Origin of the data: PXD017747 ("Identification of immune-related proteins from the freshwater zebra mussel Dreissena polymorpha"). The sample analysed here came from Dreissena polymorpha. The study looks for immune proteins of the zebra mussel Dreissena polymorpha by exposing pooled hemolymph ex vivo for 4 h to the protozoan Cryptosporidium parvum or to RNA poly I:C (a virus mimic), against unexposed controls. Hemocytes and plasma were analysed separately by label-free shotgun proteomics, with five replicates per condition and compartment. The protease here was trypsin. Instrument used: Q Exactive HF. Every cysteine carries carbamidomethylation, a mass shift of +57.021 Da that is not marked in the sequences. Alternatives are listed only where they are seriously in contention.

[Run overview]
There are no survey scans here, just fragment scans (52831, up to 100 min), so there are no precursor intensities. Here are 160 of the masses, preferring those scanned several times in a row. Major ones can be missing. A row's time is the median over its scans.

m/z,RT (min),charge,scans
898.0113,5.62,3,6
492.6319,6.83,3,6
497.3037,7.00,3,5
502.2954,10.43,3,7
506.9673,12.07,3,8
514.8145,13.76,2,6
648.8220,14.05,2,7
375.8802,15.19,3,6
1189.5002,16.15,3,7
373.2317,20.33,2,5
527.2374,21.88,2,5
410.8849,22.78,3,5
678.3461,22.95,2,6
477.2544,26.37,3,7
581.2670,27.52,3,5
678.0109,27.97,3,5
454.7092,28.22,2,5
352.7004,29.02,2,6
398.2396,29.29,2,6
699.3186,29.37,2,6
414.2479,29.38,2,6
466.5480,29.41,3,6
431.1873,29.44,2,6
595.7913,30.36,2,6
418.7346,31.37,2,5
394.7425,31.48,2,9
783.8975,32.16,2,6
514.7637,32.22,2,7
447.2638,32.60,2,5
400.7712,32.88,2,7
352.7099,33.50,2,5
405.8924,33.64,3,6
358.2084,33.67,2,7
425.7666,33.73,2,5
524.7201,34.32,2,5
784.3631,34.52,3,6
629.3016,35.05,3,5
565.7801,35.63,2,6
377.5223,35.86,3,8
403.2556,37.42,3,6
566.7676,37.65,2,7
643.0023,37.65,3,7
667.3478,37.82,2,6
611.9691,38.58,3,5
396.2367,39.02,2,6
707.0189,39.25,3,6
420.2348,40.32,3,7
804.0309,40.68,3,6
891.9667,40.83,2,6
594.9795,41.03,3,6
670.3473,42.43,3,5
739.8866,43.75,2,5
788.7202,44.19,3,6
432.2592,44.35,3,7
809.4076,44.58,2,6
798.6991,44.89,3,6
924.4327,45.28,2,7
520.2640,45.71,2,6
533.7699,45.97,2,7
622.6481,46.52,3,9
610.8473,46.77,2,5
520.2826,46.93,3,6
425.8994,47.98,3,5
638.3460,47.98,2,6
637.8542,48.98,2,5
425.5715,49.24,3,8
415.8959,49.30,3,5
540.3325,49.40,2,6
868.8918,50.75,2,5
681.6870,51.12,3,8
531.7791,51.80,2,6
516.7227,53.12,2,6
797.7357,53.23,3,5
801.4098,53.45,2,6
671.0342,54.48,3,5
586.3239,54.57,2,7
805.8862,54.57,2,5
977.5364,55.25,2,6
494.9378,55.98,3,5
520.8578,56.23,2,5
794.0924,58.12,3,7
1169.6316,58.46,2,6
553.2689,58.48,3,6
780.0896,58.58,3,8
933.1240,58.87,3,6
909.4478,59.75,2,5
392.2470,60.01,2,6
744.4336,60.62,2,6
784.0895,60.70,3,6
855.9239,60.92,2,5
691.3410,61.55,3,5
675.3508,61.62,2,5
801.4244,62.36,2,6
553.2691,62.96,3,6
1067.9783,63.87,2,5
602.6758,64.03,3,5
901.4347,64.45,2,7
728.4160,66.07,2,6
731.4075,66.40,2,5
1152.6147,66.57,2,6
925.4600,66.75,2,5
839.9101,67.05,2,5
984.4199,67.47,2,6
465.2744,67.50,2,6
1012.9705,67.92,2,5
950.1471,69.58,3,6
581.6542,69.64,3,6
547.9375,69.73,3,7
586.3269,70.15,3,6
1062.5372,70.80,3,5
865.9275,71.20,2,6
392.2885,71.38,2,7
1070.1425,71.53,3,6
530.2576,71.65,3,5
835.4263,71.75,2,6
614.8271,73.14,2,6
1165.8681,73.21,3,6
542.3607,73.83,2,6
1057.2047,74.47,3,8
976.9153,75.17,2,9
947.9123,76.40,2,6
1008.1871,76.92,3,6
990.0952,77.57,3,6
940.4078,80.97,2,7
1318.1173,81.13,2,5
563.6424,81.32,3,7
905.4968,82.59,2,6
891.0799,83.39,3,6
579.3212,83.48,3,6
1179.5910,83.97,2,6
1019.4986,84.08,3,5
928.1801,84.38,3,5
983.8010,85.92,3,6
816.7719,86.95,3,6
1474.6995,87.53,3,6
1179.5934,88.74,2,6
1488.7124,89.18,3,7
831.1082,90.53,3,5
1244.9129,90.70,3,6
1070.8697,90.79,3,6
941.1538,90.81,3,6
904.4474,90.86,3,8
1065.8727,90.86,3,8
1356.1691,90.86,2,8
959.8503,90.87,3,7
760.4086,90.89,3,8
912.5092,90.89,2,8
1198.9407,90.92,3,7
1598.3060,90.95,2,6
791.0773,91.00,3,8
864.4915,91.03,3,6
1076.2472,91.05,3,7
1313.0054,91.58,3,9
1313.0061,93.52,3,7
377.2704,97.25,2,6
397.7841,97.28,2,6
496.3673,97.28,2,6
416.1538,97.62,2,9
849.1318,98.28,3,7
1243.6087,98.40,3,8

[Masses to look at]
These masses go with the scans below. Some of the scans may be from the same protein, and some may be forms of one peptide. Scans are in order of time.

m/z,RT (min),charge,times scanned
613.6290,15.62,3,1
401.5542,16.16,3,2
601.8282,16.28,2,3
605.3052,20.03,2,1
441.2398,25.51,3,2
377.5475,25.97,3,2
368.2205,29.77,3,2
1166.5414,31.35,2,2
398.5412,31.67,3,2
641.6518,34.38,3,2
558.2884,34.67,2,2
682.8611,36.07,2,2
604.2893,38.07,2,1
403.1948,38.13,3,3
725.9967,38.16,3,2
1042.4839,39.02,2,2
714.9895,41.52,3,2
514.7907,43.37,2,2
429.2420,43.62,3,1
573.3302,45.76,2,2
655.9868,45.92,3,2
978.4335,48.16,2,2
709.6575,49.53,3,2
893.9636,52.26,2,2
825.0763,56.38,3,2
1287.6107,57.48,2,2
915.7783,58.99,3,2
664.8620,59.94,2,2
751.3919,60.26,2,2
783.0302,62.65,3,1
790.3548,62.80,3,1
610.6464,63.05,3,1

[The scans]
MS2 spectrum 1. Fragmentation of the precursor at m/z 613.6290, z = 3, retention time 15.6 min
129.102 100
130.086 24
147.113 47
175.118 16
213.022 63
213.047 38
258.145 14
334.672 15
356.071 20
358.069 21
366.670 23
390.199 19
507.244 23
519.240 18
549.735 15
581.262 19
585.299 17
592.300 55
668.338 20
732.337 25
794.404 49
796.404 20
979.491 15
Labelled peaks: y1-H2O (129.10) | y1-NH3 (130.09) | y1 (147.11) | y2-H2O (258.15) | b6++ (366.67) | y3 (390.20) | y4 (519.24) | b5 (585.30) | parent-CH4SO+++ (592.30) | b6-CH4SO (668.34) | b6 (732.34) | y6 (794.40) | y8 (979.49)
Sequence: LARDEM(+15.99)QGQFKENEK
Certainty: confident, 99%
Competing matches: n/a
Protein: Myosin motor domain-containing protein (DPMN_026642, A0A9D4RDQ0)

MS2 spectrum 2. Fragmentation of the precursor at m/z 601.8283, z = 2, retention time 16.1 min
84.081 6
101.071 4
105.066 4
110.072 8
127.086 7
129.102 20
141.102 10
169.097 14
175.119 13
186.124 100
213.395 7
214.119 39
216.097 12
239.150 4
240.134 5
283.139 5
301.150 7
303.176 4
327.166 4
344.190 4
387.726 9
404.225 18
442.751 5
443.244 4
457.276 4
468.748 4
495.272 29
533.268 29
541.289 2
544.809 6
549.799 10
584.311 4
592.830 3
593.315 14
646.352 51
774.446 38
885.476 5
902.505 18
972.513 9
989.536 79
Labelled peaks: immonium K-NH3 (84.08) | immonium Q (101.07) | y1 (175.12) | a2 (186.12) | b2 (214.12) | int. SQ (216.10) | b3-H2O (283.14) | b3 (301.15) | y2 (303.18) | int. SQK (344.19) | y6++ (387.73) | y3 (404.23) | y7-H2O++ (442.75) | y7-NH3++ (443.24) | int. SQKL (457.28) | y8++ (495.27) | y4 (533.27) | y9++ (544.81) | parent-NH3++ (593.32) | y5 (646.35) | y6 (774.45) | y7-NH3 (885.48) | y7 (902.51) | y8-NH3 (972.51) | y8 (989.54)
Sequence: NVSQKLETQR
Certainty: confident, 99%
Competing matches: n/a
Protein: Myosin motor domain-containing protein (DPMN_026642, A0A9D4RDQ0)

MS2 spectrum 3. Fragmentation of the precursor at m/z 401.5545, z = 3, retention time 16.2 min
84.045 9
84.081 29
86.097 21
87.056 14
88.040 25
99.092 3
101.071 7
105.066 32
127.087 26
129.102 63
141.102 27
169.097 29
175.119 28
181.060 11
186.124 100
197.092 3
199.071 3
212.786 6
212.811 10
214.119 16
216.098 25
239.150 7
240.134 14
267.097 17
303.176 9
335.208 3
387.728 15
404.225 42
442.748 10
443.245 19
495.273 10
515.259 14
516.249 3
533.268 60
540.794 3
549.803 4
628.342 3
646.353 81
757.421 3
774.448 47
Same neutral mass as scan 2, in a different charge state and at about the same time. The peaks in common include that scan's y1, y2, y3, y4, y5, y6, y6++ and y8++.
Labelled peaks: immonium E-H2O (84.05) | immonium K-NH3 (84.08) | immonium L/I (86.10) | a1 (87.06) | immonium Q (101.07) | y1 (175.12) | a2 (186.12) | b2-NH3 (197.09) | b2 (214.12) | int. SQ (216.10) | y2 (303.18) | y6++ (387.73) | y3 (404.23) | y7-H2O++ (442.75) | y7-NH3++ (443.25) | y8++ (495.27) | y4-H2O (515.26) | y4 (533.27) | y5-H2O (628.34) | y5 (646.35) | y6-NH3 (757.42) | y6 (774.45)
Sequence: NVSQKLETQR
Certainty: confident, 99%
Competing matches: n/a
Protein: Myosin motor domain-containing protein (DPMN_026642, A0A9D4RDQ0)

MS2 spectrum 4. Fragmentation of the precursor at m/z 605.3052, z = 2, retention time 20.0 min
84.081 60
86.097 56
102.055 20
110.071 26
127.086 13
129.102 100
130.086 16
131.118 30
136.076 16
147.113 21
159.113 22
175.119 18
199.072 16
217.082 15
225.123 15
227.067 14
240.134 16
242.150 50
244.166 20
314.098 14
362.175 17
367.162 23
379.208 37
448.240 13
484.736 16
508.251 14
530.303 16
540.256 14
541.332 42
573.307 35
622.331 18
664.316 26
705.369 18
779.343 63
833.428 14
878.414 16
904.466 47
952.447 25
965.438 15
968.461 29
Labelled peaks: immonium K-NH3 (84.08) | immonium L/I (86.10) | y1 (175.12) | b2-NH3 (225.12) | b2 (242.15) | y3 (379.21) | y8++ (484.74) | y9-NH3++ (540.26) | parent-CH4SO++ (573.31) | y5 (622.33) | y6-CH4SO (705.37) | y7-CH4SO (833.43) | y8-CH4SO (904.47) | y8 (968.46)
Sequence: LQAQM(+15.99)KDFGR
Certainty: probable, 90%
Competing matches: n/a
Protein: Myosin motor domain-containing protein (DPMN_026642, A0A9D4RDQ0)
Likely also present: EDSVDSEDSVK (2+), giving y1 (147.11) | y4 (448.24) | y6 (664.32) | y7 (779.34) | y8 (878.41) | y9 (965.44)

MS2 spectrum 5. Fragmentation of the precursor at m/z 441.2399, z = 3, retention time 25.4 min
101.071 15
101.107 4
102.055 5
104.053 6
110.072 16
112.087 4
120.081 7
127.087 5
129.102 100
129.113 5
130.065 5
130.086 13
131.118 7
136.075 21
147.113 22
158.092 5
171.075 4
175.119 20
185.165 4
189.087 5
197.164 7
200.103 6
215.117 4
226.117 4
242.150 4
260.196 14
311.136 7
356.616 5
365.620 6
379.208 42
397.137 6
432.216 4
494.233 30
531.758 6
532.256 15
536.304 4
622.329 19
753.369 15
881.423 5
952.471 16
Relative to scan 4, the neutral mass is about 112.10 Da heavier. The peaks in common include scan 4's y1, y3 and y5.
Labelled peaks: immonium Q (101.07) | a1 (101.11) | immonium M (104.05) | immonium R-NH3 (112.09) | immonium F (120.08) | immonium R (129.11) | y1-NH3 (158.09) | y1 (175.12) | int. QA (200.10) | int. LQ (242.15) | y3 (379.21) | y7-H2O++ (432.22) | y4 (494.23) | y9-H2O++ (531.76) | y9-NH3++ (532.26) | y5 (622.33) | y6 (753.37) | y7 (881.42) | y8 (952.47)
Sequence: KLQAQMKDFGR
Certainty: confident, 99%
Competing matches: n/a
Protein: Myosin motor domain-containing protein (DPMN_026642, A0A9D4RDQ0)

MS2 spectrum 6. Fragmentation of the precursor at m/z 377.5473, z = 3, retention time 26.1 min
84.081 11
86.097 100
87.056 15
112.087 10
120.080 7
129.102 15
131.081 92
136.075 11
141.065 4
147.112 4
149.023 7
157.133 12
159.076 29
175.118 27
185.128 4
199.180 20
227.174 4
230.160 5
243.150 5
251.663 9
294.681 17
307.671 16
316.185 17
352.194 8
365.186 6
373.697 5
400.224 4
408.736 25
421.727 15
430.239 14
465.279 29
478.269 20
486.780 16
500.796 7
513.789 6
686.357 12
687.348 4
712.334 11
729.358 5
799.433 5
Labelled peaks: immonium L/I (86.10) | immonium R-NH3 (112.09) | a2 (131.08) | b2-H2O (141.07) | int. AL-CO (157.13) | b2 (159.08) | y1 (175.12) | int. AL (185.13) | int. LL-CO (199.18) | int. LL (227.17) | y3-NH3++ (243.15) | y3++ (251.66) | y4-NH3++ (307.67) | y4++ (316.19) | y5-NH3++ (365.19) | y5++ (373.70) | y6-NH3++ (421.73) | y6++ (430.24) | y7-NH3++ (478.27) | y7++ (486.78) | y8-NH3++ (513.79) | y5-NH3 (729.36)
Sequence: SALLDEK(+43.01)RR
Certainty: likely, 80%
Competing matches: n/a
Protein: Myosin motor domain-containing protein (DPMN_026642, A0A9D4RDQ0), if the peptide is right

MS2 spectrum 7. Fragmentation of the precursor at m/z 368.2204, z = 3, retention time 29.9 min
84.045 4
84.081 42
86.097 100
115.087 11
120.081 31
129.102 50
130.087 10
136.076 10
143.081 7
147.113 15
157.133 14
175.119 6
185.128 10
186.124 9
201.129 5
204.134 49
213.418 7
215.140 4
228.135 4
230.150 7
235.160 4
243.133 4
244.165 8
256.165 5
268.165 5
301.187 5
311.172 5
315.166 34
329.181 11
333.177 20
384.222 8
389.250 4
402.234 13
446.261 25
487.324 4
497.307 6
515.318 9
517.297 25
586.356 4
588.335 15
Labelled peaks: immonium E-H2O (84.05) | immonium K-NH3 (84.08) | immonium L/I (86.10) | int. AA-CO (115.09) | y1-H2O (129.10) | y1-NH3 (130.09) | int. AA (143.08) | y1 (147.11) | int. IA-CO (157.13) | int. IA (185.13) | y2-H2O (186.12) | y2 (204.13) | int. TI (215.14) | b2 (230.15) | int. LE (243.13) | int. IAA (256.17) | b3 (301.19) | y3-H2O (315.17) | y3 (333.18) | b4-H2O (384.22) | b4 (402.23) | y4 (446.26) | a5 (487.32) | b5-H2O (497.31) | b5 (515.32) | y5 (517.30) | b6 (586.36) | y6 (588.34)
Sequence: TKATIAALEGK
Certainty: confident, 99%
Competing matches: n/a
Protein: Myosin motor domain-containing protein (DPMN_026642, A0A9D4RDQ0)

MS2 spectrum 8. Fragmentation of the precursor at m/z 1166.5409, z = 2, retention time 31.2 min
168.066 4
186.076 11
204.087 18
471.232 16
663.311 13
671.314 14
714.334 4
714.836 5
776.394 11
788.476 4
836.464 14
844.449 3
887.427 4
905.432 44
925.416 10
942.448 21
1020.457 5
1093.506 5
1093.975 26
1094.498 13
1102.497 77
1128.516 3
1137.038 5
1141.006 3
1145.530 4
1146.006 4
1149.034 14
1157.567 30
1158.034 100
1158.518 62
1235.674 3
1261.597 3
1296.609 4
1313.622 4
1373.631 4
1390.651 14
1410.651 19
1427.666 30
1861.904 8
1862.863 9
Labelled peaks: b4 (471.23) | y7 (663.31) | b6 (671.31) | b12++ (714.33) | b12++ isotope (714.84) | y8 (776.39) | y9-H2O (887.43) | y9 (905.43) | b8-NH3 (925.42) | b8 (942.45) | y10 (1020.46) | b20++ (1093.51) | parent-NH3++ (1158.03) | y12 (1261.60) | y13-NH3 (1373.63) | y13 (1390.65) | b12-NH3 (1410.65) | b12 (1427.67)
Sequence: RNAEAERDELQDEIGNNSSGK
Certainty: probable, 90%
Competing matches: n/a
Protein: Myosin motor domain-containing protein (DPMN_026642, A0A9D4RDQ0)

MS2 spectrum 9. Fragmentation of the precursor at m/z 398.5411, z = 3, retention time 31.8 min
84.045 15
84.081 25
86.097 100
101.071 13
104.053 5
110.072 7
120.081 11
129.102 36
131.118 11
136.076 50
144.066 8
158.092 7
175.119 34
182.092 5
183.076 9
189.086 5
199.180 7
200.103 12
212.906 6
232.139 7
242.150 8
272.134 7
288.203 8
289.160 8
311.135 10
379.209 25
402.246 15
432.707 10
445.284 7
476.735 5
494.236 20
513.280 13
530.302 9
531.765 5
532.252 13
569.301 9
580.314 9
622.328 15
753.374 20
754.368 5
Compared with scan 4, the neutral mass is about 15.99 Da lighter. Recurring here: scan 4's b2, y1, y3 and y5. Shifted by that mass, divided by the ion's charge: scan 4's y8++ to 476.74.
Labelled peaks: immonium Q-NH3 (84.05) | immonium K-NH3 (84.08) | immonium L/I (86.10) | immonium Q (101.07) | immonium M (104.05) | immonium F (120.08) | y1-NH3 (158.09) | y1 (175.12) | int. QA (200.10) | y2 (232.14) | b2 (242.15) | y3 (379.21) | y7-NH3++ (432.71) | y8++ (476.74) | y4 (494.24) | y9-H2O++ (531.77) | y9-NH3++ (532.25) | y5 (622.33) | y6 (753.37)
Sequence: LQAQMKDFGR
Certainty: confident, 99%
Competing matches: n/a
Protein: Myosin motor domain-containing protein (DPMN_026642, A0A9D4RDQ0)

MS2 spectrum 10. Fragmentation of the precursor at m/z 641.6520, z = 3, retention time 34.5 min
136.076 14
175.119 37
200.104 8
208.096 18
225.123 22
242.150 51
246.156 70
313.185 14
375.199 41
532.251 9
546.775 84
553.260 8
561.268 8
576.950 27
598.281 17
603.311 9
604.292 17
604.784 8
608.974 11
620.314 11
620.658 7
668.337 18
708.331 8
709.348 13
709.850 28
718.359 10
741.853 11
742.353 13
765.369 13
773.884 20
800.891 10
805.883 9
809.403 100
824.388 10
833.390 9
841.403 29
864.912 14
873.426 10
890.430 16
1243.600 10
Relative to scan 4, this peptide measures about 713.34 Da heavier. The peaks in common include scan 4's b2 and y1. Shifted by that mass, divided by the ion's charge: scan 4's y8++ to 841.40 (y14++ here).
Labelled peaks: y1 (175.12) | int. QA (200.10) | b2-NH3 (225.12) | b2 (242.15) | y2 (246.16) | b3 (313.19) | y3 (375.20) | y9++ (546.78) | y14+++ (561.27) | y5 (603.31) | y10++ (604.29) | parent-CH4SO+++ (620.31) | y11++ (668.34) | y12-CH4SO++ (709.85) | y12++ (741.85) | y12++ isotope (742.35) | y13-CH4SO++ (773.88) | y13++ (805.88) | y14-CH4SO++ (809.40) | y14++ (841.40)
Sequence: LQAQM(+15.99)KDFGRELDEAR
Certainty: confident, 99%
Competing matches: n/a
Protein: Myosin motor domain-containing protein (DPMN_026642, A0A9D4RDQ0)

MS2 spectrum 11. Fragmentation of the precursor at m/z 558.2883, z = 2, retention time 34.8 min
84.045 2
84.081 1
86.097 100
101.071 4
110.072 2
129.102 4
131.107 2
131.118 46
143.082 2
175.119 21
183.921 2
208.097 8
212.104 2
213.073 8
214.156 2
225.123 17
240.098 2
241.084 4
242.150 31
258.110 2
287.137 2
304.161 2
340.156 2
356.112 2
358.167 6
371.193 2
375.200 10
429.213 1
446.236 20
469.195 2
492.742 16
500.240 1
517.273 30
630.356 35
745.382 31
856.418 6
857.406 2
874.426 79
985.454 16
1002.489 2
Labelled peaks: immonium E-H2O (84.05) | immonium L/I (86.10) | immonium Q (101.07) | int. AA (143.08) | y1 (175.12) | a2 (214.16) | b2-NH3 (225.12) | int. QE-H2O (240.10) | b2 (242.15) | int. QE (258.11) | y2-NH3 (287.14) | y2 (304.16) | b3 (371.19) | y3 (375.20) | y4-NH3 (429.21) | y4 (446.24) | b4-NH3 (469.20) | y9-H2O++ (492.74) | y5 (517.27) | y6 (630.36) | y7 (745.38) | y8-H2O (856.42) | y8-NH3 (857.41) | y8 (874.43) | y9-NH3 (985.45) | y9 (1002.49)
Sequence: LQEDLAAAER
Certainty: confident, 99%
Competing matches: n/a
Protein: Myosin motor domain-containing protein (DPMN_026642, A0A9D4RDQ0)

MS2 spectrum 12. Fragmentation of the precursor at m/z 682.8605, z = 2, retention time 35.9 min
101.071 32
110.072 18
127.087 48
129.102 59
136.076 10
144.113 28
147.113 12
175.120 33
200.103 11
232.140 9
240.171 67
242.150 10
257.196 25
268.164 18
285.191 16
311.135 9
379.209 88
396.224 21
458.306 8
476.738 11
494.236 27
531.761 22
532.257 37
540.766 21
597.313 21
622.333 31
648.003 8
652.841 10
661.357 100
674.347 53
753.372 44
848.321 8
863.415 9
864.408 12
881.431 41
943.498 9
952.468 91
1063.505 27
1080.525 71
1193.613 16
Relative to scan 5, the neutral mass is about 43.01 Da heavier. The peaks in common include scan 5's y1, y3, y4, y5, y6, y7 and y8.
Labelled peaks: immonium Q (101.07) | a1 (144.11) | y1 (175.12) | int. QA (200.10) | y2 (232.14) | int. LQ (242.15) | a2 (257.20) | b2-NH3 (268.16) | b2 (285.19) | y3 (379.21) | b3-NH3 (396.22) | y8++ (476.74) | y4 (494.24) | y9-H2O++ (531.76) | y9-NH3++ (532.26) | y9++ (540.77) | y10++ (597.31) | y5 (622.33) | parent-NH3++ (674.35) | y6 (753.37) | y7-H2O (863.42) | y7-NH3 (864.41) | y7 (881.43) | y8 (952.47) | y9-NH3 (1063.51) | y9 (1080.53) | y10 (1193.61)
Sequence: K(+43.01)LQAQMKDFGR
Certainty: likely, 80%
Competing matches: (+43.01)-KLQAQMKDFGR (unlikely, 10%)
Positional isomers that this scan does not fully resolve.
Protein: Myosin motor domain-containing protein (DPMN_026642, A0A9D4RDQ0)

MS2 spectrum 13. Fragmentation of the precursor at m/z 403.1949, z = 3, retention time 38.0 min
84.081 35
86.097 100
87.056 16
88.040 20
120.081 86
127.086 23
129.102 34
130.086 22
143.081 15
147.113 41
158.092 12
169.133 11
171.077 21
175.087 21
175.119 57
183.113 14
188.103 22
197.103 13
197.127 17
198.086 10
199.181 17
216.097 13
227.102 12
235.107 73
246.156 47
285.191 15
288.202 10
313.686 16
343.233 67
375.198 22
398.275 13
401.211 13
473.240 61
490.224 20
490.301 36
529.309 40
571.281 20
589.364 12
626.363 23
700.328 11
Against scan 10, this peptide measures about 715.37 Da lighter. Recurring here: scan 10's y1, y2 and y3.
Labelled peaks: immonium L/I (86.10) | a1 (88.04) | immonium F (120.08) | y1-NH3 (158.09) | y1 (175.12) | y3++ (188.10) | a2 (235.11) | y2 (246.16) | y3 (375.20) | y8++ (473.24) | y4 (490.22)
Sequence: DFGRELDEAR
Certainty: confident, 99%
Competing matches: n/a
Protein: Myosin motor domain-containing protein (DPMN_026642, A0A9D4RDQ0)

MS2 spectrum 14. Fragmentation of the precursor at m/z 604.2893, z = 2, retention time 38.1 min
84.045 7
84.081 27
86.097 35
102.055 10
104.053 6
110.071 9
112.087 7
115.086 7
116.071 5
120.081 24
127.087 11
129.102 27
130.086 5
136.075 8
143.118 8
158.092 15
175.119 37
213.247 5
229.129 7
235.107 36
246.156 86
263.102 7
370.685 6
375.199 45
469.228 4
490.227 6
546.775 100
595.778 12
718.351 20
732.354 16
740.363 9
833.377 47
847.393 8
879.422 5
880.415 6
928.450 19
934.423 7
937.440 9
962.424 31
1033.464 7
Same neutral mass as scan 13, in a different charge state and at about the same time. The peaks in common include scan 13's y1, y2, y3 and y4.
Labelled peaks: immonium E-H2O (84.05) | immonium L/I (86.10) | immonium E (102.06) | immonium R-NH3 (112.09) | immonium F (120.08) | y1-NH3 (158.09) | y1 (175.12) | y2-NH3 (229.13) | a2 (235.11) | y2 (246.16) | b2 (263.10) | y3 (375.20) | y4 (490.23) | y9++ (546.78) | parent-NH3++ (595.78) | b6 (718.35) | y6 (732.35) | b7 (833.38) | y8-NH3 (928.45) | a8 (934.42) | b8 (962.42) | b9 (1033.46)
Sequence: DFGRELDEAR
Certainty: confident, 99%
Competing matches: n/a
Protein: Myosin motor domain-containing protein (DPMN_026642, A0A9D4RDQ0)

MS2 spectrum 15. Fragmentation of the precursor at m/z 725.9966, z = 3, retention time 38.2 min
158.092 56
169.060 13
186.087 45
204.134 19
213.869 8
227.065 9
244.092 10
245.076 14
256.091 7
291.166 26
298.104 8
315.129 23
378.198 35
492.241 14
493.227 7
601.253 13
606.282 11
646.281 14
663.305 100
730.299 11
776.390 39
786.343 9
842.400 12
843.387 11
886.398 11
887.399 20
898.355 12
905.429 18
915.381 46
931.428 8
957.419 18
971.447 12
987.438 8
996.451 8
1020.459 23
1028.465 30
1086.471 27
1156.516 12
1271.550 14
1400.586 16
Against scan 8, this peptide measures about 156.10 Da lighter. Recurring here: scan 8's y7, y8, y9 and y10. Shifted by that mass: that scan's b4 to 315.13 (b3 here), b8 to 786.34 (b7 here), b12 to 1271.55 (b11 here).
Labelled peaks: a2 (158.09) | b2-NH3 (169.06) | b2 (186.09) | y2 (204.13) | int. DE-H2O (227.07) | int. QD (244.09) | int. DE (245.08) | y3 (291.17) | b3-NH3 (298.10) | b3 (315.13) | y4 (378.20) | y5 (492.24) | y6 (606.28) | y7-NH3 (646.28) | y7 (663.31) | y8 (776.39) | b7 (786.34) | y16-NH3++ (887.40) | b8-NH3 (898.36) | y9 (905.43) | b8 (915.38) | y17++ (931.43) | y18-NH3++ (987.44) | y10 (1020.46) | b9 (1028.47) | b10 (1156.52) | b11 (1271.55) | b12 (1400.59)
Sequence: NAEAERDELQDEIGNNSSGK
Certainty: confident, 99%
Competing matches: n/a
Protein: Myosin motor domain-containing protein (DPMN_026642, A0A9D4RDQ0)

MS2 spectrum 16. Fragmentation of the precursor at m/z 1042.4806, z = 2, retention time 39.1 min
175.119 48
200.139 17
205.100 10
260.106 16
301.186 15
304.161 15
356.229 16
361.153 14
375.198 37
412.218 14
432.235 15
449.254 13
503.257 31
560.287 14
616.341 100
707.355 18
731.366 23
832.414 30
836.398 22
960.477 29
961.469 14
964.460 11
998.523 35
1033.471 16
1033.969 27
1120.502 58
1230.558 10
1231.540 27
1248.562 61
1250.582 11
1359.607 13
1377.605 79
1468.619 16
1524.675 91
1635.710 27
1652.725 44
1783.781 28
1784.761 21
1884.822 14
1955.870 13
Labelled peaks: y1 (175.12) | b2 (200.14) | int. MQ (260.11) | b3 (301.19) | y2 (304.16) | int. TMQ (361.15) | y3 (375.20) | y4 (503.26) | b5 (560.29) | y5 (616.34) | b6 (707.36) | y6 (731.37) | y7 (832.41) | b7 (836.40) | y8 (960.48) | b8 (964.46) | parent-H2O++ (1033.47) | parent-NH3++ (1033.97) | y9 (1120.50) | y10-H2O (1230.56) | y10-NH3 (1231.54) | y10 (1248.56) | y11-H2O (1359.61) | y11 (1377.61) | b12 (1468.62) | y12 (1524.68) | y13-NH3 (1635.71) | y13 (1652.73) | y14 (1783.78) | y15 (1884.82) | y16 (1955.87)
Sequence: KATMQFEQCQTDLQAER
Certainty: confident, 99%
Competing matches: n/a
Protein: Myosin motor domain-containing protein (DPMN_026642, A0A9D4RDQ0)

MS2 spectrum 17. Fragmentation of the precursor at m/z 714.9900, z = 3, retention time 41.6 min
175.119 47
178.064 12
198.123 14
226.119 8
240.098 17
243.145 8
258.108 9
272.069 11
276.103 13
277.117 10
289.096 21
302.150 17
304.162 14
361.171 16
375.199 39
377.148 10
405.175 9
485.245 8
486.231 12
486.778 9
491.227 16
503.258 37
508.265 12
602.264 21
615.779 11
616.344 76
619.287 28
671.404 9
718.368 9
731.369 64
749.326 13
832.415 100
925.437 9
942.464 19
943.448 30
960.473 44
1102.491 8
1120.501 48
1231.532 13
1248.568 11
Compared with scan 16, this peptide measures about 59.00 Da heavier. Recurring here: that scan's y3, y4, y5, y6, y7, y8, y9 and y10. Shifted by that mass: scan 16's b5 to 619.29.
Labelled peaks: y1 (175.12) | b2-NH3 (226.12) | int. EQ-H2O (240.10) | b2 (243.15) | int. EQ (258.11) | int. M(+15.99)Q (276.10) | int. FE (277.12) | int. QC (289.10) | y2 (304.16) | y3 (375.20) | int. TM(+15.99)Q (377.15) | int. QFE (405.18) | y4-H2O (485.25) | y4-NH3 (486.23) | b4 (491.23) | y4 (503.26) | b5-NH3 (602.26) | y10-H2O++ (615.78) | y5 (616.34) | b5 (619.29) | y6 (731.37) | b6-NH3 (749.33) | y7 (832.42) | y8-H2O (942.46) | y8-NH3 (943.45) | y8 (960.47) | y9-H2O (1102.49) | y9 (1120.50) | y10-NH3 (1231.53) | y10 (1248.57)
Sequence: K(+43.01)ATM(+15.99)QFEQCQTDLQAER
Certainty: possible, 60%
Competing matches: (+43.01)-KATM(+15.99)QFEQCQTDLQAER (unlikely, 30%)
Positional isomers that this scan does not fully resolve.
Protein: Myosin motor domain-containing protein (DPMN_026642, A0A9D4RDQ0)

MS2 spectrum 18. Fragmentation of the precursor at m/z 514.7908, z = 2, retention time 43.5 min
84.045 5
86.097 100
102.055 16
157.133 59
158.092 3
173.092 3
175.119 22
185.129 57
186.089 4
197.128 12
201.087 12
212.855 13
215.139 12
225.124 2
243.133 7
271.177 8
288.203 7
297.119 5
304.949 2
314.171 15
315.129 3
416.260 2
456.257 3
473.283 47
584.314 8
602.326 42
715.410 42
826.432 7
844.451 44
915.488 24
Labelled peaks: immonium E-H2O (84.05) | immonium L/I (86.10) | immonium E (102.06) | a2 (157.13) | y1-NH3 (158.09) | int. AE-CO (173.09) | y1 (175.12) | b2 (185.13) | int. GQ (186.09) | int. AE (201.09) | int. EL-CO (215.14) | int. EL-H2O (225.12) | int. EL (243.13) | y2-NH3 (271.18) | y2 (288.20) | int. EGQ-H2O (297.12) | b3 (314.17) | int. EGQ (315.13) | y3 (416.26) | y4-NH3 (456.26) | y4 (473.28) | y5-H2O (584.31) | y5 (602.33) | y6 (715.41) | y7 (844.45) | y8 (915.49)
Sequence: LAELEGQLR
Certainty: confident, 99%
Competing matches: n/a
Protein: Myosin motor domain-containing protein (DPMN_026642, A0A9D4RDQ0)

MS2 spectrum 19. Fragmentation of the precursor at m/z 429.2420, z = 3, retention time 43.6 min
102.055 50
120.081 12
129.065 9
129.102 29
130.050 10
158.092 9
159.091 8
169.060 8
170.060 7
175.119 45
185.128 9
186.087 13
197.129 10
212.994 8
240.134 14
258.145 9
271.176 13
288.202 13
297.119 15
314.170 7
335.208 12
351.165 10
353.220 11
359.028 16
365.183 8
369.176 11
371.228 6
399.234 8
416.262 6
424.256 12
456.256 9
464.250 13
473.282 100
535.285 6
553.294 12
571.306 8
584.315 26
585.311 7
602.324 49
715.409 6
Compared with scan 18, this peptide measures about 257.14 Da heavier. Shared peaks include scan 18's y1, y2, y3, y4, y5 and y6. Shifted by that mass: scan 18's b3 to 571.31 (b5 here).
Labelled peaks: a1 (102.06) | y1-NH3 (158.09) | y1 (175.12) | int. LA (185.13) | int. GQ (186.09) | b2-H2O (240.13) | b2 (258.15) | y2-NH3 (271.18) | y2 (288.20) | int. LAE (314.17) | b3-H2O (353.22) | b3 (371.23) | y3-NH3 (399.23) | y3 (416.26) | b4-H2O (424.26) | y4-NH3 (456.26) | y4 (473.28) | b5-H2O (553.29) | b5 (571.31) | y5-H2O (584.32) | y5 (602.32) | y6 (715.41)
Sequence: EKLAELEGQLR
Certainty: confident, 99%
Competing matches: n/a
Protein: Myosin motor domain-containing protein (DPMN_026642, A0A9D4RDQ0)

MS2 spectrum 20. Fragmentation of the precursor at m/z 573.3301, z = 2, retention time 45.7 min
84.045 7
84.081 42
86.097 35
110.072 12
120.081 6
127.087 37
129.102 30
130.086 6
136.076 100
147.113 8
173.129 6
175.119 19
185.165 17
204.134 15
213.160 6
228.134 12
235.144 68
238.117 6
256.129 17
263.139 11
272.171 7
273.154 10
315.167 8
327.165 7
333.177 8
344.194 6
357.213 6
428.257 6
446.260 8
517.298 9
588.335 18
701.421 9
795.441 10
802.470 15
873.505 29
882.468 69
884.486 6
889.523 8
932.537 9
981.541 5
Relative to scan 7, this peptide measures about 43.01 Da heavier. Shared peaks include scan 7's y1, y2, y3, y4, y5 and y6. Shifted by that mass: scan 7's b2 to 273.15, b3 to 344.19.
Labelled peaks: immonium E-H2O (84.05) | immonium K-NH3 (84.08) | immonium L/I (86.10) | y1-H2O (129.10) | y1-NH3 (130.09) | y1 (147.11) | y2 (204.13) | b2-NH3 (256.13) | b2 (273.15) | y3-H2O (315.17) | b3-NH3 (327.17) | y3 (333.18) | b3 (344.19) | int. ATIA (357.21) | y4 (446.26) | y5 (517.30) | y6 (588.34) | y7 (701.42) | y8 (802.47) | y9 (873.51) | b10-H2O (981.54)
Sequence: TK(+43.01)ATIAALEGK
Certainty: likely, 80%
Competing matches: (+43.01)-TKATIAALEGK (unlikely, 5%)
Positional isomers that this scan does not fully resolve.
Protein: Myosin motor domain-containing protein (DPMN_026642, A0A9D4RDQ0)

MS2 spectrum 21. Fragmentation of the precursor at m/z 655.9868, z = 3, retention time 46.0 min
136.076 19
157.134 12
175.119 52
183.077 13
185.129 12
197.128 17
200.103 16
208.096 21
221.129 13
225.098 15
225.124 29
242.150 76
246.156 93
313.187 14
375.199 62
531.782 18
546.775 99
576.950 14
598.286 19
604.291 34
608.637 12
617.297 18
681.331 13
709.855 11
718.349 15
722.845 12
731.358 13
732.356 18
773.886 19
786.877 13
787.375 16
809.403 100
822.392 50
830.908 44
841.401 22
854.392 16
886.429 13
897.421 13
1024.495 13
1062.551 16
Compared with scan 10, the neutral mass is about 43.00 Da heavier. The peaks in common include scan 10's b2, b3, y1, y2, y3, y9++ and y10++.
Labelled peaks: y1 (175.12) | int. QA (200.10) | b2-NH3 (225.12) | b2 (242.15) | y2 (246.16) | b3 (313.19) | y3 (375.20) | y9++ (546.78) | y10++ (604.29) | y11-NH3++ (681.33) | y6 (732.36) | b13-H2O++ (787.38) | y14-NH3++ (854.39)
Sequence: LQAQM(+15.99)K(+43.01)DFGRELDEAR
Certainty: probable, 85%
Competing matches: n/a
Protein: Myosin motor domain-containing protein (DPMN_026642, A0A9D4RDQ0)

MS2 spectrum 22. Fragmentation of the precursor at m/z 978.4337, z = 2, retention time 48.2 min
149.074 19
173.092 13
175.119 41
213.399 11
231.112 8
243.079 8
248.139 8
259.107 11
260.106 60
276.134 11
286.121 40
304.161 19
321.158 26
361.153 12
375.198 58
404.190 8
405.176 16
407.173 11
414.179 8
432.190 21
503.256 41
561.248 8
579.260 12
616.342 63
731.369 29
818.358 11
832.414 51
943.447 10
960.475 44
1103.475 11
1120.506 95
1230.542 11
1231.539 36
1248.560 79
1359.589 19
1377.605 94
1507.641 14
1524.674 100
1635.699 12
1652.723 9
Against scan 16, this peptide measures about 128.09 Da lighter. Recurring here: scan 16's y5, y6, y7, y8, y9, y10, y11 and y12. Moved by the same mass: that scan's b3 to 173.09 (b2 here), b5 to 432.19 (b4 here), b6 to 579.26 (b5 here).
Labelled peaks: b2 (173.09) | y1 (175.12) | int. MQ (260.11) | a3 (276.13) | b3-H2O (286.12) | y2 (304.16) | int. TMQ (361.15) | y3 (375.20) | int. QFE (405.18) | int. MQF (407.17) | b4-H2O (414.18) | b4 (432.19) | y4 (503.26) | b5-H2O (561.25) | b5 (579.26) | y5 (616.34) | y6 (731.37) | b7-H2O (818.36) | y7 (832.41) | y8-NH3 (943.45) | y8 (960.48) | y9-NH3 (1103.48) | y9 (1120.51) | y10-H2O (1230.54) | y10-NH3 (1231.54) | y10 (1248.56) | y11-H2O (1359.59) | y11 (1377.61) | y12-NH3 (1507.64) | y12 (1524.67)
Sequence: ATMQFEQCQTDLQAER
Certainty: confident, 99%
Competing matches: n/a
Protein: Myosin motor domain-containing protein (DPMN_026642, A0A9D4RDQ0)

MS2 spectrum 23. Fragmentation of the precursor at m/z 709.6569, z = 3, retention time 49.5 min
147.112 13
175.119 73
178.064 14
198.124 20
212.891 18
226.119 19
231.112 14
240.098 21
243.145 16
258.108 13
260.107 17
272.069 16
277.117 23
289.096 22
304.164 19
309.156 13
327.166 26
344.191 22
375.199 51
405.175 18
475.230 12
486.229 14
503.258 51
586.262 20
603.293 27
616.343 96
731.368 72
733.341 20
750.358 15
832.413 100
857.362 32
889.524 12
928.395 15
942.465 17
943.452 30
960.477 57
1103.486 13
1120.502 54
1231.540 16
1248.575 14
Labelled peaks: y1 (175.12) | b2-NH3 (226.12) | int. EQ-H2O (240.10) | b2 (243.15) | int. EQ (258.11) | int. MQ (260.11) | int. FE (277.12) | int. QC (289.10) | y2 (304.16) | b3-NH3 (327.17) | b3 (344.19) | y3 (375.20) | int. QFE (405.18) | b4 (475.23) | y4-NH3 (486.23) | y4 (503.26) | b5-NH3 (586.26) | b5 (603.29) | y5 (616.34) | y6 (731.37) | b6-NH3 (733.34) | b6 (750.36) | y7 (832.41) | y8-H2O (942.47) | y8-NH3 (943.45) | y8 (960.48) | y9-NH3 (1103.49) | y9 (1120.50) | y10-NH3 (1231.54) | y10 (1248.58)
Sequence: K(+43.01)ATMQFEQCQTDLQAER
Certainty: possible, 50%
Competing matches: (+43.01)-KATMQFEQCQTDLQAER (possible, 40%)
Positional isomers that this scan does not fully resolve.
Protein: Myosin motor domain-containing protein (DPMN_026642, A0A9D4RDQ0)

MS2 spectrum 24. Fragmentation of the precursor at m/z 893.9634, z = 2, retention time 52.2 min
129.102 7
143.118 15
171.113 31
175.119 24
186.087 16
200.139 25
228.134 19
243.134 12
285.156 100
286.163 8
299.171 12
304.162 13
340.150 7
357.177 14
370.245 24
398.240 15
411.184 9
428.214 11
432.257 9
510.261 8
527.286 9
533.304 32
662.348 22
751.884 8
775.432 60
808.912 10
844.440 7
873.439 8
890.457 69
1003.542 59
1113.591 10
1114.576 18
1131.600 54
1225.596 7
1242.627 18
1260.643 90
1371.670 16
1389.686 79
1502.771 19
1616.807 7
Labelled peaks: a2 (143.12) | b2 (171.11) | y1 (175.12) | int. AN (186.09) | int. NL-CO (200.14) | int. NL (228.13) | int. LE (243.13) | b3 (285.16) | int. ANL (299.17) | y2 (304.16) | int. NLE (357.18) | a4 (370.25) | b4 (398.24) | int. ANLE (428.21) | y3 (432.26) | b5-NH3 (510.26) | b5 (527.29) | y4 (533.30) | y5 (662.35) | y12++ (751.88) | y6 (775.43) | y13++ (808.91) | y7-NH3 (873.44) | y7 (890.46) | y8 (1003.54) | y9-H2O (1113.59) | y9-NH3 (1114.58) | y9 (1131.60) | y10-H2O (1242.63) | y10 (1260.64) | y11-H2O (1371.67) | y11 (1389.69) | y12 (1502.77) | y13 (1616.81)
Sequence: VANLEEQLDLETKER
Certainty: confident, 99%
Competing matches: n/a
Protein: Myosin motor domain-containing protein (DPMN_026642, A0A9D4RDQ0)

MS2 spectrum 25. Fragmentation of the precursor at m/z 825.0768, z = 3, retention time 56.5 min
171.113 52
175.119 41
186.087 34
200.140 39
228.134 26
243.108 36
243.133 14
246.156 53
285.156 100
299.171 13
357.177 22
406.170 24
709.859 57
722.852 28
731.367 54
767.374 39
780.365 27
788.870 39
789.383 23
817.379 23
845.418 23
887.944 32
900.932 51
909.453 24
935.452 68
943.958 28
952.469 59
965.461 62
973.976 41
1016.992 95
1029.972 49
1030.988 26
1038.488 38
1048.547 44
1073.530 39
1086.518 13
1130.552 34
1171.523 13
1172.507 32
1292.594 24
Labelled peaks: b2 (171.11) | y1 (175.12) | int. AN (186.09) | int. NL-CO (200.14) | int. NL (228.13) | int. LE (243.13) | b3 (285.16) | int. ANL (299.17) | int. NLE (357.18) | y11-NH3++ (722.85) | y11++ (731.37) | y12-NH3++ (780.37) | y12++ (788.87) | y13++ (845.42) | y14-NH3++ (900.93) | y14++ (909.45) | y15-NH3++ (965.46) | y15++ (973.98) | y16-NH3++ (1029.97) | y16++ (1038.49) | y17-NH3++ (1086.52)
Sequence: VANLEEQLDLETK(+43.01)ERNNMQR
Certainty: unlikely, 30%
Competing matches: n/a
Protein: Myosin motor domain-containing protein (DPMN_026642, A0A9D4RDQ0), if the peptide is right

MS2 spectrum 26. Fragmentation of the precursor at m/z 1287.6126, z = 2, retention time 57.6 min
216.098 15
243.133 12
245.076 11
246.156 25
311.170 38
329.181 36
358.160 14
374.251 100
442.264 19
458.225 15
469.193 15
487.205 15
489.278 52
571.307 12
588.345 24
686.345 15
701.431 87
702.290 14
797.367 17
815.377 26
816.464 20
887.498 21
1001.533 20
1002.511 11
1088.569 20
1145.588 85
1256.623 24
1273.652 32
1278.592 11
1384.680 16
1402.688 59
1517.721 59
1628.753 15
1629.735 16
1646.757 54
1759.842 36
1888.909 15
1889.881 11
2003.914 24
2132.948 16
Labelled peaks: int. SQ (216.10) | int. LE (243.13) | int. ED (245.08) | y2 (246.16) | b3-H2O (311.17) | b3 (329.18) | int. LED (358.16) | y3 (374.25) | b4 (442.26) | int. SQLE (458.23) | int. LEDE (487.21) | y4 (489.28) | b5 (571.31) | y5 (588.35) | y6 (701.43) | b7-H2O (797.37) | b7 (815.38) | y7 (816.46) | y8 (887.50) | y9 (1001.53) | y10 (1088.57) | y11 (1145.59) | y12-NH3 (1256.62) | y12 (1273.65) | parent-H2O++ (1278.59) | y13-H2O (1384.68) | y13 (1402.69) | y14 (1517.72) | y15-H2O (1628.75) | y15-NH3 (1629.74) | y15 (1646.76) | y16 (1759.84) | y17 (1888.91) | y18 (2003.91) | y19 (2132.95)
Sequence: ISQLEDELEDEQGSNADLVDKAR
Certainty: confident, 99%
Competing matches: n/a
Protein: Myosin motor domain-containing protein (DPMN_026642, A0A9D4RDQ0)

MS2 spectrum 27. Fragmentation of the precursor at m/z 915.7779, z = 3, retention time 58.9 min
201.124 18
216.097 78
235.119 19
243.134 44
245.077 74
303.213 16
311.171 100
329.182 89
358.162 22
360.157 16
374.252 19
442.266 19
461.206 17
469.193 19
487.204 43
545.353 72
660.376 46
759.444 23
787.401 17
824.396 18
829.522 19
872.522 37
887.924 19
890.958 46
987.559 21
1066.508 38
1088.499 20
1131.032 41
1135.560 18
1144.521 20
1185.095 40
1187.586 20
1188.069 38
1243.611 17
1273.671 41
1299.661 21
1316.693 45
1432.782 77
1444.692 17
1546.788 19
Against scan 26, the neutral mass is about 171.10 Da heavier. Recurring here: that scan's b3 and b4. Shifted by that mass: that scan's y3 to 545.35 (y4 here), y4 to 660.38 (y5 here), y5 to 759.44 (y6 here), y6 to 872.52 (y7 here), y7 to 987.56 (y8 here).
Labelled peaks: b2 (201.12) | y2 (303.21) | b3-H2O (311.17) | b3 (329.18) | int. LED (358.16) | y3 (374.25) | b4 (442.27) | int. LEDE (487.20) | y4 (545.35) | y5 (660.38) | y6 (759.44) | y14++ (787.40) | y7 (872.52) | y8 (987.56) | y12-NH3 (1299.66) | y12 (1316.69)
Sequence: ISQLEDELEDEQGSNADLVDK(+43.01)ARK
Certainty: probable, 90%
Competing matches: n/a
Protein: Myosin motor domain-containing protein (DPMN_026642, A0A9D4RDQ0)

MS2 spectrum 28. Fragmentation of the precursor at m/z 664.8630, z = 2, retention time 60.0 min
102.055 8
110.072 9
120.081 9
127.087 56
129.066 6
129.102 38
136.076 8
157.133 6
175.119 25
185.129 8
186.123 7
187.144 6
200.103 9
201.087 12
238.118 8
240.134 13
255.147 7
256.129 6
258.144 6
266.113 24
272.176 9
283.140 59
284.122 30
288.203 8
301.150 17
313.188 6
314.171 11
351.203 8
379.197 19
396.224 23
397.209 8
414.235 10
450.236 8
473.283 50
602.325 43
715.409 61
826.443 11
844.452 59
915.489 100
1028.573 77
Compared with scan 19, this peptide measures about 43.01 Da heavier. Shared peaks include scan 19's y1, y2, y4, y5 and y6. Shifted by that mass: scan 19's b2 to 301.15, b3 to 414.24.
Labelled peaks: a1 (102.06) | int. LA-CO (157.13) | y1 (175.12) | int. LA (185.13) | int. AE (201.09) | b2-H2O (283.14) | b2-NH3 (284.12) | y2 (288.20) | b2 (301.15) | int. LAE (314.17) | b3-H2O (396.22) | b3-NH3 (397.21) | b3 (414.24) | y4 (473.28) | y5 (602.33) | y6 (715.41) | y7-H2O (826.44) | y7 (844.45) | y8 (915.49) | y9 (1028.57)
Sequence: EK(+43.01)LAELEGQLR
Certainty: likely, 80%
Competing matches: (+43.01)-EKLAELEGQLR (unlikely, 10%)
Positional isomers that this scan does not fully resolve.
Protein: Myosin motor domain-containing protein (DPMN_026642, A0A9D4RDQ0)

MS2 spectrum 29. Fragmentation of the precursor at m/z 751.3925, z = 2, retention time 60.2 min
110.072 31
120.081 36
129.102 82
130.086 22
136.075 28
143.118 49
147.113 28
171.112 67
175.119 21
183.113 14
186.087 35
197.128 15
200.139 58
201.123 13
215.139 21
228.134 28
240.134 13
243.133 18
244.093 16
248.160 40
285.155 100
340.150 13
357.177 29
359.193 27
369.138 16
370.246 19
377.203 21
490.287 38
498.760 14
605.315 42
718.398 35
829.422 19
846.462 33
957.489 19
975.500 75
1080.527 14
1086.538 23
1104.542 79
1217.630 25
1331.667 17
Against scan 24, the neutral mass is about 285.14 Da lighter. Shared peaks include that scan's b2 and b3. Shifted by that mass: scan 24's y3 to 147.11 (y1 here), y4 to 248.16 (y2 here), y5 to 377.20 (y3 here), y6 to 490.29 (y4 here), y7 to 605.32 (y5 here).
Labelled peaks: y1-H2O (129.10) | y1-NH3 (130.09) | a2 (143.12) | y1 (147.11) | b2 (171.11) | int. AN (186.09) | int. NL-CO (200.14) | int. LE-CO (215.14) | int. NL (228.13) | int. LE (243.13) | y2 (248.16) | b3 (285.16) | int. NLE (357.18) | y3-H2O (359.19) | y3 (377.20) | y4 (490.29) | y5 (605.32) | y6 (718.40) | y7-NH3 (829.42) | y7 (846.46) | y8-H2O (957.49) | y8 (975.50) | y9-H2O (1086.54) | y9 (1104.54) | y10 (1217.63) | y11 (1331.67)
Sequence: VANLEEQLDLETK
Certainty: confident, 99%
Competing matches: n/a
Protein: Myosin motor domain-containing protein (DPMN_026642, A0A9D4RDQ0)

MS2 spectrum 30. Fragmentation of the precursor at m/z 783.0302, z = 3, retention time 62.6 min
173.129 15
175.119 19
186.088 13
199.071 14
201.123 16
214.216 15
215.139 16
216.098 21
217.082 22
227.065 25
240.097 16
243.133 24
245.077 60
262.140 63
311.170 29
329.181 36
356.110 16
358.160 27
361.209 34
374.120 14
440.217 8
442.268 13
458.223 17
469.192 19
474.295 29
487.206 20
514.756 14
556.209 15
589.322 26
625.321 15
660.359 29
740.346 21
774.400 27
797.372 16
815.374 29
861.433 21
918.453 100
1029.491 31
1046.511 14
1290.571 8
Relative to scan 26, the neutral mass is about 227.14 Da lighter. Shared peaks include that scan's b3, b4 and b7. Moved by the same mass: that scan's y4 to 262.14 (y2 here), y5 to 361.21 (y3 here), y6 to 474.30 (y4 here), y7 to 589.32 (y5 here), y8 to 660.36 (y6 here).
Labelled peaks: a2 (173.13) | int. QG (186.09) | b2 (201.12) | int. LE-CO (215.14) | int. SQ (216.10) | int. ED-CO (217.08) | int. ED-H2O (227.07) | int. LE (243.13) | int. ED (245.08) | y2 (262.14) | b3-H2O (311.17) | b3 (329.18) | int. EDE-H2O (356.11) | int. LED (358.16) | y3 (361.21) | int. EDE (374.12) | b4 (442.27) | int. SQLE (458.22) | y4 (474.30) | int. LEDE (487.21) | y10-H2O++ (514.76) | y5 (589.32) | y6 (660.36) | y7 (774.40) | b7-H2O (797.37) | b7 (815.37) | y8 (861.43) | y9 (918.45) | y10-NH3 (1029.49) | y10 (1046.51) | y12 (1290.57)
Sequence: ISQLEDELEDEQGSNADLVDK
Certainty: confident, 99%
Competing matches: n/a
Protein: Myosin motor domain-containing protein (DPMN_026642, A0A9D4RDQ0)

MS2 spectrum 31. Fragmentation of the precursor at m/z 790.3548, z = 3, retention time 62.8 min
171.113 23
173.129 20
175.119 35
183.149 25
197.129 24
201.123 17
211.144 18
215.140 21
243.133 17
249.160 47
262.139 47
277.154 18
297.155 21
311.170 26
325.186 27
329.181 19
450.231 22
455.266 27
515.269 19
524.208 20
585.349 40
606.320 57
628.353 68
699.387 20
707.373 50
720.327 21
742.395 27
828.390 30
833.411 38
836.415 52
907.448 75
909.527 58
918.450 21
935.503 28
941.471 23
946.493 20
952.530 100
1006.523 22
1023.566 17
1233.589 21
Labelled peaks: a2 (173.13) | b2 (201.12) | y2 (262.14) | b3-H2O (311.17) | b3 (329.18) | y9 (918.45)
Sequence: ISQLEDELEDEQGSNADLVDK plus a sodium ion in place of a proton (+21.982 Da), site not determined
Certainty: possible, 40%
Competing matches: n/a
Protein: Myosin motor domain-containing protein (DPMN_026642, A0A9D4RDQ0), if the peptide is right

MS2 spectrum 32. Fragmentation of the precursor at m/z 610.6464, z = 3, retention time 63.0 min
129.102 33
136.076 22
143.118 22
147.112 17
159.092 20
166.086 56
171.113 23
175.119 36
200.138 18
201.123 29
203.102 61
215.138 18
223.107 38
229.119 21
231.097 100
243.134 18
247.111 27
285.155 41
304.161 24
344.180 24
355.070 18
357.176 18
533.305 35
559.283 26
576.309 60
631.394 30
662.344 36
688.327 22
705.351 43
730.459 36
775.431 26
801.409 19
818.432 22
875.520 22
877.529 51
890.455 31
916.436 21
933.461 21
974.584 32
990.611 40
Compared with scan 24, this peptide measures about 43.01 Da heavier. Recurring here: scan 24's b2, b3, y1 and y2. Moved by the same mass: scan 24's y4 to 576.31, y5 to 705.35, y6 to 818.43, y7 to 933.46.
Labelled peaks: a2 (143.12) | b2 (171.11) | y1 (175.12) | b3 (285.16) | y2 (304.16) | int. LET (344.18) | int. NLE (357.18) | y4-NH3 (559.28) | y4 (576.31) | y5-NH3 (688.33) | y5 (705.35) | y6-NH3 (801.41) | y6 (818.43) | y7-NH3 (916.44) | y7 (933.46)
Sequence: VANLEEQLDLETK(+43.01)ER
Certainty: probable, 90%
Competing matches: n/a
Protein: Myosin motor domain-containing protein (DPMN_026642, A0A9D4RDQ0)

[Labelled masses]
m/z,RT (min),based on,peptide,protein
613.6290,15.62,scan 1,LARDEM(+15.99)QGQFKENEK,Myosin motor domain-containing protein (A0A9D4RDQ0)
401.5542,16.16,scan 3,NVSQKLETQR,Myosin motor domain-containing protein (A0A9D4RDQ0)
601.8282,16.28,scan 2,NVSQKLETQR,Myosin motor domain-containing protein (A0A9D4RDQ0)
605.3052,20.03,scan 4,LQAQM(+15.99)KDFGR,Myosin motor domain-containing protein (A0A9D4RDQ0)
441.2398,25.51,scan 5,KLQAQMKDFGR,Myosin motor domain-containing protein (A0A9D4RDQ0)
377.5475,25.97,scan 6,SALLDEK(+43.01)RR (uncertain),"Myosin motor domain-containing protein (A0A9D4RDQ0), if the peptide is right"
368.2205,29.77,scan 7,TKATIAALEGK,Myosin motor domain-containing protein (A0A9D4RDQ0)
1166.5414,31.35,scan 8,RNAEAERDELQDEIGNNSSGK,Myosin motor domain-containing protein (A0A9D4RDQ0)
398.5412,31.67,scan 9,LQAQMKDFGR,Myosin motor domain-containing protein (A0A9D4RDQ0)
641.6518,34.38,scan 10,LQAQM(+15.99)KDFGRELDEAR,Myosin motor domain-containing protein (A0A9D4RDQ0)
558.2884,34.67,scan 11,LQEDLAAAER,Myosin motor domain-containing protein (A0A9D4RDQ0)
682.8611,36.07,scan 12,K(+43.01)LQAQMKDFGR (site uncertain),Myosin motor domain-containing protein (A0A9D4RDQ0)
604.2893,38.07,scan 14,DFGRELDEAR,Myosin motor domain-containing protein (A0A9D4RDQ0)
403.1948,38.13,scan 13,DFGRELDEAR,Myosin motor domain-containing protein (A0A9D4RDQ0)
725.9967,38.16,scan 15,NAEAERDELQDEIGNNSSGK,Myosin motor domain-containing protein (A0A9D4RDQ0)
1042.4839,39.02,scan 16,KATMQFEQCQTDLQAER,Myosin motor domain-containing protein (A0A9D4RDQ0)
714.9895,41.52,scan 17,K(+43.01)ATM(+15.99)QFEQCQTDLQAER (site uncertain),Myosin motor domain-containing protein (A0A9D4RDQ0)
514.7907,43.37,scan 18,LAELEGQLR,Myosin motor domain-containing protein (A0A9D4RDQ0)
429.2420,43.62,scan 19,EKLAELEGQLR,Myosin motor domain-containing protein (A0A9D4RDQ0)
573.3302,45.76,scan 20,TK(+43.01)ATIAALEGK (site uncertain),Myosin motor domain-containing protein (A0A9D4RDQ0)
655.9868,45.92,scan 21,LQAQM(+15.99)K(+43.01)DFGRELDEAR,Myosin motor domain-containing protein (A0A9D4RDQ0)
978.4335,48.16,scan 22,ATMQFEQCQTDLQAER,Myosin motor domain-containing protein (A0A9D4RDQ0)
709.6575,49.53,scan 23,K(+43.01)ATMQFEQCQTDLQAER (site uncertain),Myosin motor domain-containing protein (A0A9D4RDQ0)
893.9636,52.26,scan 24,VANLEEQLDLETKER,Myosin motor domain-containing protein (A0A9D4RDQ0)
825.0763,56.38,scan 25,VANLEEQLDLETK(+43.01)ERNNMQR (only a guess),"Myosin motor domain-containing protein (A0A9D4RDQ0), if the peptide is right"
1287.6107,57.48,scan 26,ISQLEDELEDEQGSNADLVDKAR,Myosin motor domain-containing protein (A0A9D4RDQ0)
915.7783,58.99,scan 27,ISQLEDELEDEQGSNADLVDK(+43.01)ARK,Myosin motor domain-containing protein (A0A9D4RDQ0)
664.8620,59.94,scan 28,EK(+43.01)LAELEGQLR (site uncertain),Myosin motor domain-containing protein (A0A9D4RDQ0)
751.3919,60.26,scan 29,VANLEEQLDLETK,Myosin motor domain-containing protein (A0A9D4RDQ0)
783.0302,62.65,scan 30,ISQLEDELEDEQGSNADLVDK,Myosin motor domain-containing protein (A0A9D4RDQ0)
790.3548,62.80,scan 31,"ISQLEDELEDEQGSNADLVDK and a sodium ion in place of a proton (+21.982 Da), position not fixed by the fragments (only a guess)","Myosin motor domain-containing protein (A0A9D4RDQ0), if the peptide is right"
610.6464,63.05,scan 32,VANLEEQLDLETK(+43.01)ER,Myosin motor domain-containing protein (A0A9D4RDQ0)

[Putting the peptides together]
- Scans 1, 2, 3, 4, 5, 7, 8, 9, 10, 11, 12, 13, 14, 15, 16, 17, 18, 19, 20, 21, 22, 23, 24, 26, 27, 28, 29, 30 and 32: 19 peptides of Myosin motor domain-containing protein (DPMN_026642, A0A9D4RDQ0). These scans cover residues 1542-1573, 1585-1594, 1597-1617, 1631-1680, 1692-1702 and 1705-1730 of its 1856 residues. Scans 6, 25 and 31 may belong here too.